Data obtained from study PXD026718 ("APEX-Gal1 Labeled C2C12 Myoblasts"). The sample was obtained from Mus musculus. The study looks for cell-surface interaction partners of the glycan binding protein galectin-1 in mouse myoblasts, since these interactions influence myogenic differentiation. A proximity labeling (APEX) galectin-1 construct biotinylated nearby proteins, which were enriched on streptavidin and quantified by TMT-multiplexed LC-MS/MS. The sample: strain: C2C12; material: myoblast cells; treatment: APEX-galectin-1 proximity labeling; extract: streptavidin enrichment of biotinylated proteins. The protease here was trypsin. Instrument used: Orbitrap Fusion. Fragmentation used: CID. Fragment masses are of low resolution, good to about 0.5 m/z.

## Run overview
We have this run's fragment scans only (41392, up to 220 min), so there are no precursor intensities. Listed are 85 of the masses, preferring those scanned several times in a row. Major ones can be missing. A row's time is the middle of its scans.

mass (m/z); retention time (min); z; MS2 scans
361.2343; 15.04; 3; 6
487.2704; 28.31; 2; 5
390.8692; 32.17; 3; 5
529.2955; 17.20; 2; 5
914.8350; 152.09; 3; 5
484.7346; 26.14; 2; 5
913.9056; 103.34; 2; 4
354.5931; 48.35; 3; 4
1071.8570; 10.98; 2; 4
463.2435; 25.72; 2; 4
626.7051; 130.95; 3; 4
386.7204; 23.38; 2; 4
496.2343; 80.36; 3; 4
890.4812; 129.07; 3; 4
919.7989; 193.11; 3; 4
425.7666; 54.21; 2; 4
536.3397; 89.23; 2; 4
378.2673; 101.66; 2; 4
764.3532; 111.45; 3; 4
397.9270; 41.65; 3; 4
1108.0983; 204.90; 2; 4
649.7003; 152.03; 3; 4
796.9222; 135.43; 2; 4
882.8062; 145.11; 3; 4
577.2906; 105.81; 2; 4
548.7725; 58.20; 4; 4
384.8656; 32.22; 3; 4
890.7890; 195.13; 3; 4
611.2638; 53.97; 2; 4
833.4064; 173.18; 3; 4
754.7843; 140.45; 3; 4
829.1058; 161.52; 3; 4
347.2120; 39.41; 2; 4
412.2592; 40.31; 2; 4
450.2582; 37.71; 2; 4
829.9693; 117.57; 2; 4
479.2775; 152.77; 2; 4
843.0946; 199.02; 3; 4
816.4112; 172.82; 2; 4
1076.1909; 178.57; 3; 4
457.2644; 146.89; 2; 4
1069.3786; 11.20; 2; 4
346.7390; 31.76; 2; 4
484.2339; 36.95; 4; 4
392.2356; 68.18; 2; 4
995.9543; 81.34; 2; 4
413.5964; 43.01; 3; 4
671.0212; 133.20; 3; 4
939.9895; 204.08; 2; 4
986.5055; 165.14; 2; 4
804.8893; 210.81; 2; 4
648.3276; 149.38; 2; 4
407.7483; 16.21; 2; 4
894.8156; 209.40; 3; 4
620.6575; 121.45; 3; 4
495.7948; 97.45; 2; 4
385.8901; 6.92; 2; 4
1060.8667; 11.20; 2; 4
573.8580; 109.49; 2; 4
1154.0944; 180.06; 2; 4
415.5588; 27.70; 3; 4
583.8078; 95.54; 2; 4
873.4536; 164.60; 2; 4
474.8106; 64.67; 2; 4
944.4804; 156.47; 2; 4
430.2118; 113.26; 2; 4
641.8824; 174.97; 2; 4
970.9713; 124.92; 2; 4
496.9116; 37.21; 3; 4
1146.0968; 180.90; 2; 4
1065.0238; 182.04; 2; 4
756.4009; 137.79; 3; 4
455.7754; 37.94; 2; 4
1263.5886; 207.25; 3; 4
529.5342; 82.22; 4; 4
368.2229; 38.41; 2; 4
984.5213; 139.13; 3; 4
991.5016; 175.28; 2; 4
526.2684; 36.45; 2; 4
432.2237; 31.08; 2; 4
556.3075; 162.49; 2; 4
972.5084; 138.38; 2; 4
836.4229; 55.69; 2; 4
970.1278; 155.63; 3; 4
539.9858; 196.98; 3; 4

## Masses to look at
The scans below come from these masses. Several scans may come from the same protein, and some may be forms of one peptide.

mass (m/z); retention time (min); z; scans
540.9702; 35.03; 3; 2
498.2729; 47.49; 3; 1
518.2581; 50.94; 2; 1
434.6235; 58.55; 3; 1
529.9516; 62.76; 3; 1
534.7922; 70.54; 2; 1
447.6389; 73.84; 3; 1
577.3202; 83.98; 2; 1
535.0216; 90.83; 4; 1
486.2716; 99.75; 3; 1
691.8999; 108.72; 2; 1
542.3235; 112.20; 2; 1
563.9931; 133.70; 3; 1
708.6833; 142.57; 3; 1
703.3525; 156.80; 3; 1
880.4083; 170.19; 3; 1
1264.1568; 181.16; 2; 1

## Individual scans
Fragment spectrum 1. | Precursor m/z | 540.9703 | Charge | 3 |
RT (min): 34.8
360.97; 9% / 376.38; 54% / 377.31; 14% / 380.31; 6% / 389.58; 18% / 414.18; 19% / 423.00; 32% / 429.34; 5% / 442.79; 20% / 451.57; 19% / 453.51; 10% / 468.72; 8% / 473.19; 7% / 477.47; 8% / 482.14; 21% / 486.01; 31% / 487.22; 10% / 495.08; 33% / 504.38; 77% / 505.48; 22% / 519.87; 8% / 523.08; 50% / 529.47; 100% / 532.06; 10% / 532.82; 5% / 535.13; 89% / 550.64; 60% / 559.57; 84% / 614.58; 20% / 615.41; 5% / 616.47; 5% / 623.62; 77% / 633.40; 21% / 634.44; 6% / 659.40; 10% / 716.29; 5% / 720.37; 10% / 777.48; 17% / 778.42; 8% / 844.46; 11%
Matches:
  [TMT6plex]-KATEGQGSEQK[TMT6plex], toss-up, 50%
  K[TMT6plex]ATEGQGSEQK[TMT6plex], toss-up, 45%
Marked peaks, taking the likeliest candidate:
- y4 2+, 360.97
- y1, 376.38
- y1 isotope, 377.31
- y5-H2O 2+, 380.31
- y5 2+, 389.58
- b6 2+, 423.00
- b2, 429.34
- b7 2+, 451.57
- y6 2+, 453.51
- y7 2+, 482.14
- b8-H2O 2+, 486.01
- b8 2+, 495.08
- y2, 504.38
- y2 isotope, 505.48
- precursor-H2O 3+, 535.13
- b9 2+, 559.57
- b10-H2O 2+, 614.58
- b10 2+, 623.62
- y3, 633.40
- y3 isotope, 634.44
- b4, 659.40
- b5, 716.29
- y4, 720.37
- y5, 777.48
- y5 isotope, 778.42
- b6, 844.46

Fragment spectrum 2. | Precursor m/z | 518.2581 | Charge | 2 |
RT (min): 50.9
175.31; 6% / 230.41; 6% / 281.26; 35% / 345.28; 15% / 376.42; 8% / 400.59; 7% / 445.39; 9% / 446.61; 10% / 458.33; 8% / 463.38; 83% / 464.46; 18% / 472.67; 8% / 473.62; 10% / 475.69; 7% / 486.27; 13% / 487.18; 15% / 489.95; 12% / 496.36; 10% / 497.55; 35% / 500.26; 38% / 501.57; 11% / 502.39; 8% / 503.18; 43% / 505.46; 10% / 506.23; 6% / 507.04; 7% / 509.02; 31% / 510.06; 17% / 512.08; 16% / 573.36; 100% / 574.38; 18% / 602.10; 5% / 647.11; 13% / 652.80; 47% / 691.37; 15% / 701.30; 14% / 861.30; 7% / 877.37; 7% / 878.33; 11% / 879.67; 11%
Matches: not identified

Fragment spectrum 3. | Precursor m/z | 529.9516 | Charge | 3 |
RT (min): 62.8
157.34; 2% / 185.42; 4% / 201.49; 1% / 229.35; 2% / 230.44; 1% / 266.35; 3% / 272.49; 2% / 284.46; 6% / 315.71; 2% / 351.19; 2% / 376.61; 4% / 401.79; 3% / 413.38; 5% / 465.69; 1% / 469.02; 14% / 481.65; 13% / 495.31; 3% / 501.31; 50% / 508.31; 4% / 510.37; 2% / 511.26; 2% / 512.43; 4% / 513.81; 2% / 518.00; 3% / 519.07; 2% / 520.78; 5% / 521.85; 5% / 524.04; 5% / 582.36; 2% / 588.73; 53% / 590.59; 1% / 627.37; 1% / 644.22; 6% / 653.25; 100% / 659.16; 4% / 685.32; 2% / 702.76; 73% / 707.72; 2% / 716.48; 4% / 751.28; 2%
Matches:
  SPVEDVC[Carbamidomethyl]TAK[TMT6plex]PR, near certain, 99%
Marked peaks:
- b2, 185.42
- b3-H2O, 266.35
- y2, 272.49
- b3, 284.46
- b4, 413.38
- y10 3+, 469.02
- y6 2+, 481.65
- y11 3+, 501.31
- y8 2+, 588.73
- y9 2+, 653.25
- b10 2+, 659.16
- y10 2+, 702.76
- b11 2+, 707.72
- y11 2+, 751.28

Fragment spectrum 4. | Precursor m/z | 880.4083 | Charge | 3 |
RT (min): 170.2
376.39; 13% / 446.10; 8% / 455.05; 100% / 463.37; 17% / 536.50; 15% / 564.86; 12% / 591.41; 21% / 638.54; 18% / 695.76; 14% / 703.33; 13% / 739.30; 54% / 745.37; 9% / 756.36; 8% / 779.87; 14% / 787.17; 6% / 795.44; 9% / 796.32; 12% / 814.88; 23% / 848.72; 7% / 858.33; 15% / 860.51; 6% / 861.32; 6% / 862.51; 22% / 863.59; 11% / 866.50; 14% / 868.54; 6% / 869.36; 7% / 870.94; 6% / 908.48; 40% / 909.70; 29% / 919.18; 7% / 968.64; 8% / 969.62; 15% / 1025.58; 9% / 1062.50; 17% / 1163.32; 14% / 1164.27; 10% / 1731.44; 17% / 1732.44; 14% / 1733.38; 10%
Matches:
  NEC[Carbamidomethyl]LWTDMLSNFGYPGYQSK[TMT6plex], near certain, 99%
Marked peaks:
- y1, 376.39
- y6 2+, 455.05
- y2, 463.37
- y7 2+, 536.50
- y8 2+, 564.86
- y3, 591.41
- y9 2+, 638.54
- y10 2+, 695.76
- b5, 703.33
- y11 2+, 739.30
- b12 2+, 756.36
- y12 2+, 795.44
- y13 2+, 861.32
- b14 2+, 866.50
- y6, 908.48
- y16 2+, 1062.50
- b9, 1163.32
- b9 isotope, 1164.27

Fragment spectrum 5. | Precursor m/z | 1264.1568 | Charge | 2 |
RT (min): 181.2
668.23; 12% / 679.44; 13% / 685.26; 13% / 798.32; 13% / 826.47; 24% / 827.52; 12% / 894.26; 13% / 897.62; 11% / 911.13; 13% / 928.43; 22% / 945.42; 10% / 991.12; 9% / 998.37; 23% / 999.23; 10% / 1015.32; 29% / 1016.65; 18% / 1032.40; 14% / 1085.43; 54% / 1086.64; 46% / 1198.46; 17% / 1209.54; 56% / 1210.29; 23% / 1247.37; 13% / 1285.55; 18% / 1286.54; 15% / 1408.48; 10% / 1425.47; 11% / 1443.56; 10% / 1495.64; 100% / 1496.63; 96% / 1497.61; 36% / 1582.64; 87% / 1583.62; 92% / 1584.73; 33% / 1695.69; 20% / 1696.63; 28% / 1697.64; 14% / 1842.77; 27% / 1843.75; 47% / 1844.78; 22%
Matches:
  NNNDNIFLSPLSISTAFAMTK[TMT6plex], near certain, 99%
Marked peaks:
- b6-NH3, 668.23
- b6, 685.26
- y5, 826.47
- y5 isotope, 827.52
- b8, 945.42
- y7, 998.37
- y7 isotope, 999.23
- b9-NH3, 1015.32
- b9, 1032.40
- y8, 1085.43
- y9, 1198.46
- y10, 1285.55
- y10 isotope, 1286.54
- b13-NH3, 1425.47
- y12, 1495.64
- y12 isotope, 1496.63
- y13, 1582.64
- y13 isotope, 1583.62
- y14, 1695.69
- y15, 1842.77

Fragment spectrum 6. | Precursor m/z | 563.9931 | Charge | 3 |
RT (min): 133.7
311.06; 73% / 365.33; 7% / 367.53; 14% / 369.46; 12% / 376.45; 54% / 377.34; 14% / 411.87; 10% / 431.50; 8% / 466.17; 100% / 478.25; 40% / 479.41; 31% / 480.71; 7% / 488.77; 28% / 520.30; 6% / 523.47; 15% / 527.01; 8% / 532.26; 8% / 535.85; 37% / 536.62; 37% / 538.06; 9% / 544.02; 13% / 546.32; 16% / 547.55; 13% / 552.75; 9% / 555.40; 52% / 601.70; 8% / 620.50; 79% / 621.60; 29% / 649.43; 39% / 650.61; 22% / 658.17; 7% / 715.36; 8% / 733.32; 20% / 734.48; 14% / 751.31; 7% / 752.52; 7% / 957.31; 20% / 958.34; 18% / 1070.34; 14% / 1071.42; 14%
Matches:
  VAESTQVLELPFK[TMT6plex], near certain, 99%
Marked peaks:
- y3 2+, 311.06
- y4 2+, 367.53
- y1, 376.45
- y1 isotope, 377.34
- y6 2+, 488.77
- y2, 523.47
- b10-H2O 2+, 527.01
- b10 2+, 535.85
- y7 2+, 538.06
- y8 2+, 601.70
- y3, 620.50
- y3 isotope, 621.60
- b12 2+, 658.17
- b7, 715.36
- y4, 733.32
- y11-H2O 2+, 751.31
- b9, 957.31

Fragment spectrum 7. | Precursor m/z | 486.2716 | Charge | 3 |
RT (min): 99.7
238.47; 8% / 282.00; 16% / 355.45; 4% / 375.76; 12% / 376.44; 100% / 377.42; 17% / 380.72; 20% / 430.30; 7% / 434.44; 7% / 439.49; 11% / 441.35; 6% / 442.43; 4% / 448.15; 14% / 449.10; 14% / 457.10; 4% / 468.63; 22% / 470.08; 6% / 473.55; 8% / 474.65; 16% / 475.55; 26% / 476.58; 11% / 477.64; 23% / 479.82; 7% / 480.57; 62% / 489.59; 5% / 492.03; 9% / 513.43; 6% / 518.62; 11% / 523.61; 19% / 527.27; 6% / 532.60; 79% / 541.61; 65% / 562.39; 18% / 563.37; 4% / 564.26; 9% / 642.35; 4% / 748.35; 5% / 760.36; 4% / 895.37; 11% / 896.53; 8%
Matches:
  FRIEDSFSVK[TMT6plex], toss-up, 55%
Marked peaks:
- y2 2+, 238.47
- y3 2+, 282.00
- y4 2+, 355.45
- y1, 376.44
- y1 isotope, 377.42
- b7-H2O 2+, 439.49
- b7 2+ or y6-NH3 2+, 448.15
- y2, 475.55
- precursor-H2O 3+, 480.57
- b8 2+, 492.03
- b9-H2O 2+, 532.60
- b9 2+, 541.61
- y3, 562.39
- y3 isotope, 563.37
- b6, 748.35
- b7, 895.37
- b7 isotope, 896.53

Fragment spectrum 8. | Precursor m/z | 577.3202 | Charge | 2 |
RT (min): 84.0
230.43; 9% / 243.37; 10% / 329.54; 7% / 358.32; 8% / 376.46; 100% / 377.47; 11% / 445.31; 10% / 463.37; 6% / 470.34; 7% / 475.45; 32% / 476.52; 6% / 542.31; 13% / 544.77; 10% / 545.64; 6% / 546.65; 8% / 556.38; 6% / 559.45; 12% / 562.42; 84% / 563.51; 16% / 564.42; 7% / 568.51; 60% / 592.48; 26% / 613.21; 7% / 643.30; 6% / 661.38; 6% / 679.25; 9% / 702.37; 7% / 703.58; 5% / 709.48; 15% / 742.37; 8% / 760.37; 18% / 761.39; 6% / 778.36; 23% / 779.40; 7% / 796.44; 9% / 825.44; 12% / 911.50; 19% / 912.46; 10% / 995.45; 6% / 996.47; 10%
Matches:
  IEDSFSVK[TMT6plex], near certain, 99%
Marked peaks:
- b2, 243.37
- y1, 376.46
- y1 isotope, 377.47
- b4, 445.31
- y2, 475.45
- y2 isotope, 476.52
- y3, 562.42
- y3 isotope, 563.51
- precursor-H2O 2+, 568.51
- b5, 592.48
- b6-H2O, 661.38
- b6, 679.25
- y4, 709.48
- b7-H2O, 760.37
- b7-H2O isotope, 761.39
- b7, 778.36
- b7 isotope, 779.40
- y5, 796.44
- y6, 911.50
- y6 isotope, 912.46

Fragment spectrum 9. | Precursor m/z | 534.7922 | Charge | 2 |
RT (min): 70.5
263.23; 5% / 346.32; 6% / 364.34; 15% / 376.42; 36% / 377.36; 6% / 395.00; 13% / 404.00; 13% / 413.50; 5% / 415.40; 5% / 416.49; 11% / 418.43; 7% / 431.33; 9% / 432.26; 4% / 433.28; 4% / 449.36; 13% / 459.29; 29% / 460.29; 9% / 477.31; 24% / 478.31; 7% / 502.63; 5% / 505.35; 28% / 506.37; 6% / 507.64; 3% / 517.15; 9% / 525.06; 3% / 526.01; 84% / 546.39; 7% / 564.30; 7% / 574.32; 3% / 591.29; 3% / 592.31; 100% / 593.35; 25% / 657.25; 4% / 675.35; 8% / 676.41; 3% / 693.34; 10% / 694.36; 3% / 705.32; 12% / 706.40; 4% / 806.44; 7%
Matches:
  FDTISEK[TMT6plex], near certain, 99%
Marked peaks:
- b2, 263.23
- b3-H2O, 346.32
- b3, 364.34
- y1, 376.42
- y1 isotope, 377.36
- y5-H2O 2+, 395.00
- y5 2+, 404.00
- b4-H2O, 459.29
- b4-H2O isotope, 460.29
- b4, 477.31
- b4 isotope, 478.31
- y2, 505.35
- y2 isotope, 506.37
- precursor-H2O 2+, 526.01
- b5-H2O, 546.39
- b5, 564.30
- y3-H2O, 574.32
- y3, 592.31
- y3 isotope, 593.35
- b6-H2O, 675.35
- b6-H2O isotope, 676.41
- b6, 693.34
- b6 isotope, 694.36
- y4, 705.32
- y4 isotope, 706.40
- y5, 806.44

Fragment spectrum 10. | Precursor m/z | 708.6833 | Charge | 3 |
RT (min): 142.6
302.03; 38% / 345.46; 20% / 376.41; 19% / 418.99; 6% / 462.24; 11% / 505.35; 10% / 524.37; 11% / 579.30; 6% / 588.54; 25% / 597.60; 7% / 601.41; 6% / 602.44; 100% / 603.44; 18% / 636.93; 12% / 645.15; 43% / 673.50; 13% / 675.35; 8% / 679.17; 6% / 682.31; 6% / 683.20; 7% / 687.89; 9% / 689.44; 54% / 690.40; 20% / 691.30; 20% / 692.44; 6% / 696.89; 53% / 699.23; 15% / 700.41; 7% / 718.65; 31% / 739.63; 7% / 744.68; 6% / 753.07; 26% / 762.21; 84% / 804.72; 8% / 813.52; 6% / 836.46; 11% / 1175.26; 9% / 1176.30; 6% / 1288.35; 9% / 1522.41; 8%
Matches:
  EQLQDM[Oxidation]GLEDLFSPEK[TMT6plex], near certain, 99%
Marked peaks:
- y3 2+, 302.03
- y4 2+, 345.46
- y1, 376.41
- y5 2+, 418.99
- y2, 505.35
- b10-H2O 2+, 579.30
- b10 2+ or y8-H2O 2+, 588.54
- y8 2+, 597.60
- y3, 602.44
- y3 isotope, 603.44
- b11 2+, 645.15
- y10-H2O 2+, 673.50
- y10 2+, 682.31
- y4, 689.44
- y4 isotope, 690.40
- b12 2+, 718.65
- b13-H2O 2+, 753.07
- b13 2+, 762.21
- y12 2+, 813.52
- y5, 836.46

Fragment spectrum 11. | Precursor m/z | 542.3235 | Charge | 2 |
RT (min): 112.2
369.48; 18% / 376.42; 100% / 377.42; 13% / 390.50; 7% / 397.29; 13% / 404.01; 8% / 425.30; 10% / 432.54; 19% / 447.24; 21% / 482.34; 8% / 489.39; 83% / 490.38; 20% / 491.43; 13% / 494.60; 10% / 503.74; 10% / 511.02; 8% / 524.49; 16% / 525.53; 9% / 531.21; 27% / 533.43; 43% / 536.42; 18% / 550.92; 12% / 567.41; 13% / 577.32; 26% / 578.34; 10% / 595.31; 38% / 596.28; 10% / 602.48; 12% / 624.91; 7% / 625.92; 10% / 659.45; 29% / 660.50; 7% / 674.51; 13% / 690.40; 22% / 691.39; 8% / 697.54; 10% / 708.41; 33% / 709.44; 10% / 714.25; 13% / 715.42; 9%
Matches:
  GYGFGLIK[TMT6plex], near certain, 99%
Marked peaks:
- y1, 376.42
- y1 isotope, 377.42
- b4, 425.30
- b5, 482.34
- y2, 489.39
- y2 isotope, 490.38
- precursor-H2O 2+, 533.43
- b6-H2O, 577.32
- b6-H2O isotope, 578.34
- b6, 595.31
- b6 isotope, 596.28
- y3, 602.48
- y4, 659.45
- y4 isotope, 660.50
- b7-H2O, 690.40
- b7, 708.41
- b7 isotope, 709.44

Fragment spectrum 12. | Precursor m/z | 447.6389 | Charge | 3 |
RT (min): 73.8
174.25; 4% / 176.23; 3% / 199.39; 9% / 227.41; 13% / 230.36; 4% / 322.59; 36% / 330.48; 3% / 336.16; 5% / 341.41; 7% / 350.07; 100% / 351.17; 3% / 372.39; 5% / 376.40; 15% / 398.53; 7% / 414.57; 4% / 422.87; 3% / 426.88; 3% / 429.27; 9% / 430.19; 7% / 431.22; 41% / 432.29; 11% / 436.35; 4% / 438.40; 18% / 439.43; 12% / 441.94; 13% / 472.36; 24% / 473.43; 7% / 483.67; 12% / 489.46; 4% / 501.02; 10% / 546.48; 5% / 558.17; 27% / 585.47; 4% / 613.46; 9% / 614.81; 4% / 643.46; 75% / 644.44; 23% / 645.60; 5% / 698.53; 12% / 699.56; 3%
Matches:
  ILNK[TMT6plex]PGLK[TMT6plex], near certain, 98%
Marked peaks:
- a2, 199.39
- b2, 227.41
- y4 2+, 322.59
- b3, 341.41
- b4 2+, 350.07
- y1, 376.40
- b5 2+, 398.53
- b6 2+, 426.88
- precursor-H2O 3+, 441.94
- y2-NH3, 472.36
- y2-NH3 isotope, 473.43
- b7 2+, 483.67
- y2, 489.46
- y5 2+, 501.02
- y3, 546.48
- y6 2+, 558.17
- y7 2+, 614.81
- y4, 643.46
- y4 isotope, 644.44
- b4, 698.53
- b4 isotope, 699.56

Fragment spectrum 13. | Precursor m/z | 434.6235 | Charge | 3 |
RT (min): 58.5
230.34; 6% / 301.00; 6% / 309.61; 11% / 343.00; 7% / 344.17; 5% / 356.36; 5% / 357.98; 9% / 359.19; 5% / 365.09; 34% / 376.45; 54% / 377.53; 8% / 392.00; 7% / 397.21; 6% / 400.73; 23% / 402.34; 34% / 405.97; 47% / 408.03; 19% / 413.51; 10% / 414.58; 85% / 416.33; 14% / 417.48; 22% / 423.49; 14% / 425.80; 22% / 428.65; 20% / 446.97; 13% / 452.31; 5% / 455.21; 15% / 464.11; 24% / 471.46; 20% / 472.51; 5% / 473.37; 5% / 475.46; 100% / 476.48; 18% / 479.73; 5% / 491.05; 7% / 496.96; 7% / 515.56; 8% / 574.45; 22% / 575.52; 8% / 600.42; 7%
Matches:
  LK[TMT6plex]EQVVK[TMT6plex], very likely, 90%
Marked peaks:
- b4 2+, 365.09
- y1, 376.45
- y1 isotope, 377.53
- b5 2+, 414.58
- y5 2+, 416.33
- b6 2+, 464.11
- b2, 471.46
- b2 isotope, 472.51
- y2, 475.46
- y2 isotope, 476.48
- y3, 574.45
- y3 isotope, 575.52
- b3, 600.42

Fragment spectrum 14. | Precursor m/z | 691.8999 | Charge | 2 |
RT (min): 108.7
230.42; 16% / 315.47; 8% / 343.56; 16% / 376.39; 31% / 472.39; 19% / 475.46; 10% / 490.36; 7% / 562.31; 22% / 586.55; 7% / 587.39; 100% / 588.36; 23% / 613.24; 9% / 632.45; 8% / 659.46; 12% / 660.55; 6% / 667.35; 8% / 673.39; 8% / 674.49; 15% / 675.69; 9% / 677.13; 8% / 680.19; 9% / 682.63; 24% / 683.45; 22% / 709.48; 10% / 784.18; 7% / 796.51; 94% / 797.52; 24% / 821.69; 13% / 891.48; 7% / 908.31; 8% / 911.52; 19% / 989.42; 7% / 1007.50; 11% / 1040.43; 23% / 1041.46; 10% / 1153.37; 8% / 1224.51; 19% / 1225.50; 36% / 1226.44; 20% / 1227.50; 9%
Relative to scan 8, the neutral mass is about 229.16 Da heavier. Shared peaks include scan 8's y1, y2, y3, y4, y5 and y6. Moved by the same mass: scan 8's b2 to 472.39, b4 to 674.49, b5 to 821.69, b6 to 908.31, b7 to 1007.50.
Matches:
  [TMT6plex]-IEDSFSVK[TMT6plex], near certain, 99%
Marked peaks:
- a1, 315.47
- b1, 343.56
- y1, 376.39
- b2, 472.39
- y2, 475.46
- y3, 562.31
- b3, 587.39
- b3 isotope, 588.36
- b4, 674.49
- y4, 709.48
- y5, 796.51
- y5 isotope, 797.52
- b5, 821.69
- b6-NH3, 891.48
- b6, 908.31
- y6, 911.52
- b7-H2O, 989.42
- b7, 1007.50
- y7, 1040.43
- y7 isotope, 1041.46

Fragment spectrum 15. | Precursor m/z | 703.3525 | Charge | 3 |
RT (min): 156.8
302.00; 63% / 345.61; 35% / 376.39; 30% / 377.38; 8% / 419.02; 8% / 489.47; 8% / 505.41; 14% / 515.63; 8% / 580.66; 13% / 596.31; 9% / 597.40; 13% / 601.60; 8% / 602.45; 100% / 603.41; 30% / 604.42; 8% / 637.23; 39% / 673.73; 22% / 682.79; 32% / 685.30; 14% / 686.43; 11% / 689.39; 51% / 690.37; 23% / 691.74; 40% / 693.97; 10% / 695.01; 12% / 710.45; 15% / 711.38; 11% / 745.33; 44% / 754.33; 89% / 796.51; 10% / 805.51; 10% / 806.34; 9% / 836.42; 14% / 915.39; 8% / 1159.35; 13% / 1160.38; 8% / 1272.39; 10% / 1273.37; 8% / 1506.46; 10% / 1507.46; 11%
Against scan 10, the neutral mass is about 15.99 Da lighter. The peaks in common include scan 10's y3, y3 2+, y4, y4 2+, y5, y5 2+, y8 2+ and y10 2+. Shifted by that mass, divided by the ion's charge: that scan's b11 2+ to 637.23, b12 2+ to 710.45, b13 2+ to 754.33, y12 2+ to 805.51.
Matches:
  EQLQDMGLEDLFSPEK[TMT6plex], near certain, 99%
Marked peaks:
- y3 2+, 302.00
- y4 2+, 345.61
- y1, 376.39
- y1 isotope, 377.38
- y5 2+, 419.02
- y2, 505.41
- b10 2+, 580.66
- b5-H2O, 596.31
- y8 2+, 597.40
- y3, 602.45
- y3 isotope, 603.41
- b11 2+, 637.23
- y10 2+, 682.79
- y4, 689.39
- y4 isotope, 690.37
- b12 2+, 710.45
- b6, 745.33
- b13 2+, 754.33
- y12-H2O 2+, 796.51
- y12 2+, 805.51
- y5, 836.42
- b8, 915.39
- b10, 1159.35
- b10 isotope, 1160.38
- b11, 1272.39
- b11 isotope, 1273.37
- b13, 1506.46
- b13 isotope, 1507.46

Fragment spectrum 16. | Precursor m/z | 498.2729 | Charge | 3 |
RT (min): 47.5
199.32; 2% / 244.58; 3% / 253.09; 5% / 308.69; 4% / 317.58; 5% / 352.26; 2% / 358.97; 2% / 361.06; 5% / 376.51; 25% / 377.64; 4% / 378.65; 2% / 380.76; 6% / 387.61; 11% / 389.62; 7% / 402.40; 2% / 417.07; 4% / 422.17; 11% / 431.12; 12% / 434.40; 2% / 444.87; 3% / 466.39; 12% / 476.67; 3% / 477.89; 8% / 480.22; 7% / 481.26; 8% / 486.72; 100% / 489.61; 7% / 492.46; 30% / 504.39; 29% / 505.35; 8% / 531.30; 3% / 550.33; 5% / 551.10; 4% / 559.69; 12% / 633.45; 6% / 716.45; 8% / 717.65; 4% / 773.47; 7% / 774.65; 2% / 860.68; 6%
Matches:
  [TMT6plex]-ATEGQGSEQK[TMT6plex], near certain, 98%
Marked peaks:
- y1, 376.51
- y1 isotope, 377.64
- b6 2+, 387.61
- b2, 402.40
- b7-H2O 2+ or b7-NH3 2+, 422.17
- b7 2+, 431.12
- b8-H2O 2+, 486.72
- precursor-H2O 3+, 492.46
- y2, 504.39
- y2 isotope, 505.35
- b3, 531.30
- b9-H2O 2+, 550.33
- b9 2+, 559.69
- y3, 633.45
- b5, 716.45
- b5 isotope, 717.65
- b6, 773.47
- b6 isotope, 774.65

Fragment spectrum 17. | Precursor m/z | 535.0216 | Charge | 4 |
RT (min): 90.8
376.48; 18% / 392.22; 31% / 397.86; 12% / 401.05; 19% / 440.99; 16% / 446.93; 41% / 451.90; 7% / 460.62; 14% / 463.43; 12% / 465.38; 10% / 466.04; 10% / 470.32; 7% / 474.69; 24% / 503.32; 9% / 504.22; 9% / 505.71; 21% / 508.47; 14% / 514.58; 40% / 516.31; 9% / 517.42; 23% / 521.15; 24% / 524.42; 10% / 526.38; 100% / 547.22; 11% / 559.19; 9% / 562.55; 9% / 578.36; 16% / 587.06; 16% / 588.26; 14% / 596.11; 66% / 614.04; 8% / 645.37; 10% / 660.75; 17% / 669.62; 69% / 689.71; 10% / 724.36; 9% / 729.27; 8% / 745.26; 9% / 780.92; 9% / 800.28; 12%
Matches:
  ANSHFATAFYQHLADSK[TMT6plex], near certain, 99%
Marked peaks:
- y1, 376.48
- b8 2+, 401.05
- y9 3+, 446.93
- y2, 463.43
- y10 3+, 470.32
- y7 2+, 514.58
- y3, 578.36
- y8 2+, 596.11
- y9 2+, 669.62
- b7, 729.27
- b13 2+, 745.26
- b8, 800.28

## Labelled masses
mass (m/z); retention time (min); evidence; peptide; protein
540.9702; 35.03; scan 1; [TMT6plex]-KATEGQGSEQK[TMT6plex] (site uncertain); SERPINC1 of Bos taurus, a contaminant
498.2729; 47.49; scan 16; [TMT6plex]-ATEGQGSEQK[TMT6plex]; SERPINC1 of Bos taurus, a contaminant
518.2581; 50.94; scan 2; unknown; -
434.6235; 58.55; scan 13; LK[TMT6plex]EQVVK[TMT6plex]; Akr1b1
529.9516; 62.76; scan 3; SPVEDVC[Carbamidomethyl]TAK[TMT6plex]PR; SERPINC1 of Bos taurus, a contaminant
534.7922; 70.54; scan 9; FDTISEK[TMT6plex]; SERPINC1 of Bos taurus, a contaminant
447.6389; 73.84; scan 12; ILNK[TMT6plex]PGLK[TMT6plex]; Akr1b1 (or a close relative)
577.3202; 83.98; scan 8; IEDSFSVK[TMT6plex]; SERPINC1 of Bos taurus, a contaminant
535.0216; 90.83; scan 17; ANSHFATAFYQHLADSK[TMT6plex]; SERPINC1 of Bos taurus, a contaminant
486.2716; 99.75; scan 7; FRIEDSFSVK[TMT6plex] (uncertain); SERPINC1 of Bos taurus, a contaminant, if the peptide is right
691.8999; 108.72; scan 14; [TMT6plex]-IEDSFSVK[TMT6plex]; SERPINC1 of Bos taurus, a contaminant
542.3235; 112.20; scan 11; GYGFGLIK[TMT6plex]; Vdac1
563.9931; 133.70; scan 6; VAESTQVLELPFK[TMT6plex]; SERPINC1 of Bos taurus, a contaminant
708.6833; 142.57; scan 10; EQLQDM[Oxidation]GLEDLFSPEK[TMT6plex]; SERPINC1 of Bos taurus, a contaminant
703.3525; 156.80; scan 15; EQLQDMGLEDLFSPEK[TMT6plex]; SERPINC1 of Bos taurus, a contaminant
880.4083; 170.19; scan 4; NEC[Carbamidomethyl]LWTDMLSNFGYPGYQSK[TMT6plex]; Timp3
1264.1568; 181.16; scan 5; NNNDNIFLSPLSISTAFAMTK[TMT6plex]; SERPINC1 of Bos taurus, a contaminant

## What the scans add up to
- Scans 1, 3, 5, 6, 8, 9, 10, 14, 15, 16 and 17: 9 peptides of Antithrombin-III (SERPINC1, P41361, Bos taurus), a common contaminant. These scans cover residues 35-46, 62-72, 87-124, 141-147, 296-308 and 358-381 of its 465 residues. Scan 7 may belong here too.
- Scans 12 and 13: 2 peptides of Aldo-keto reductase family 1 member B1 (Akr1b1, P45376). These scans cover residues 63-69 and 170-177 of its 316 residues. 1 of the peptides could also come from a close relative.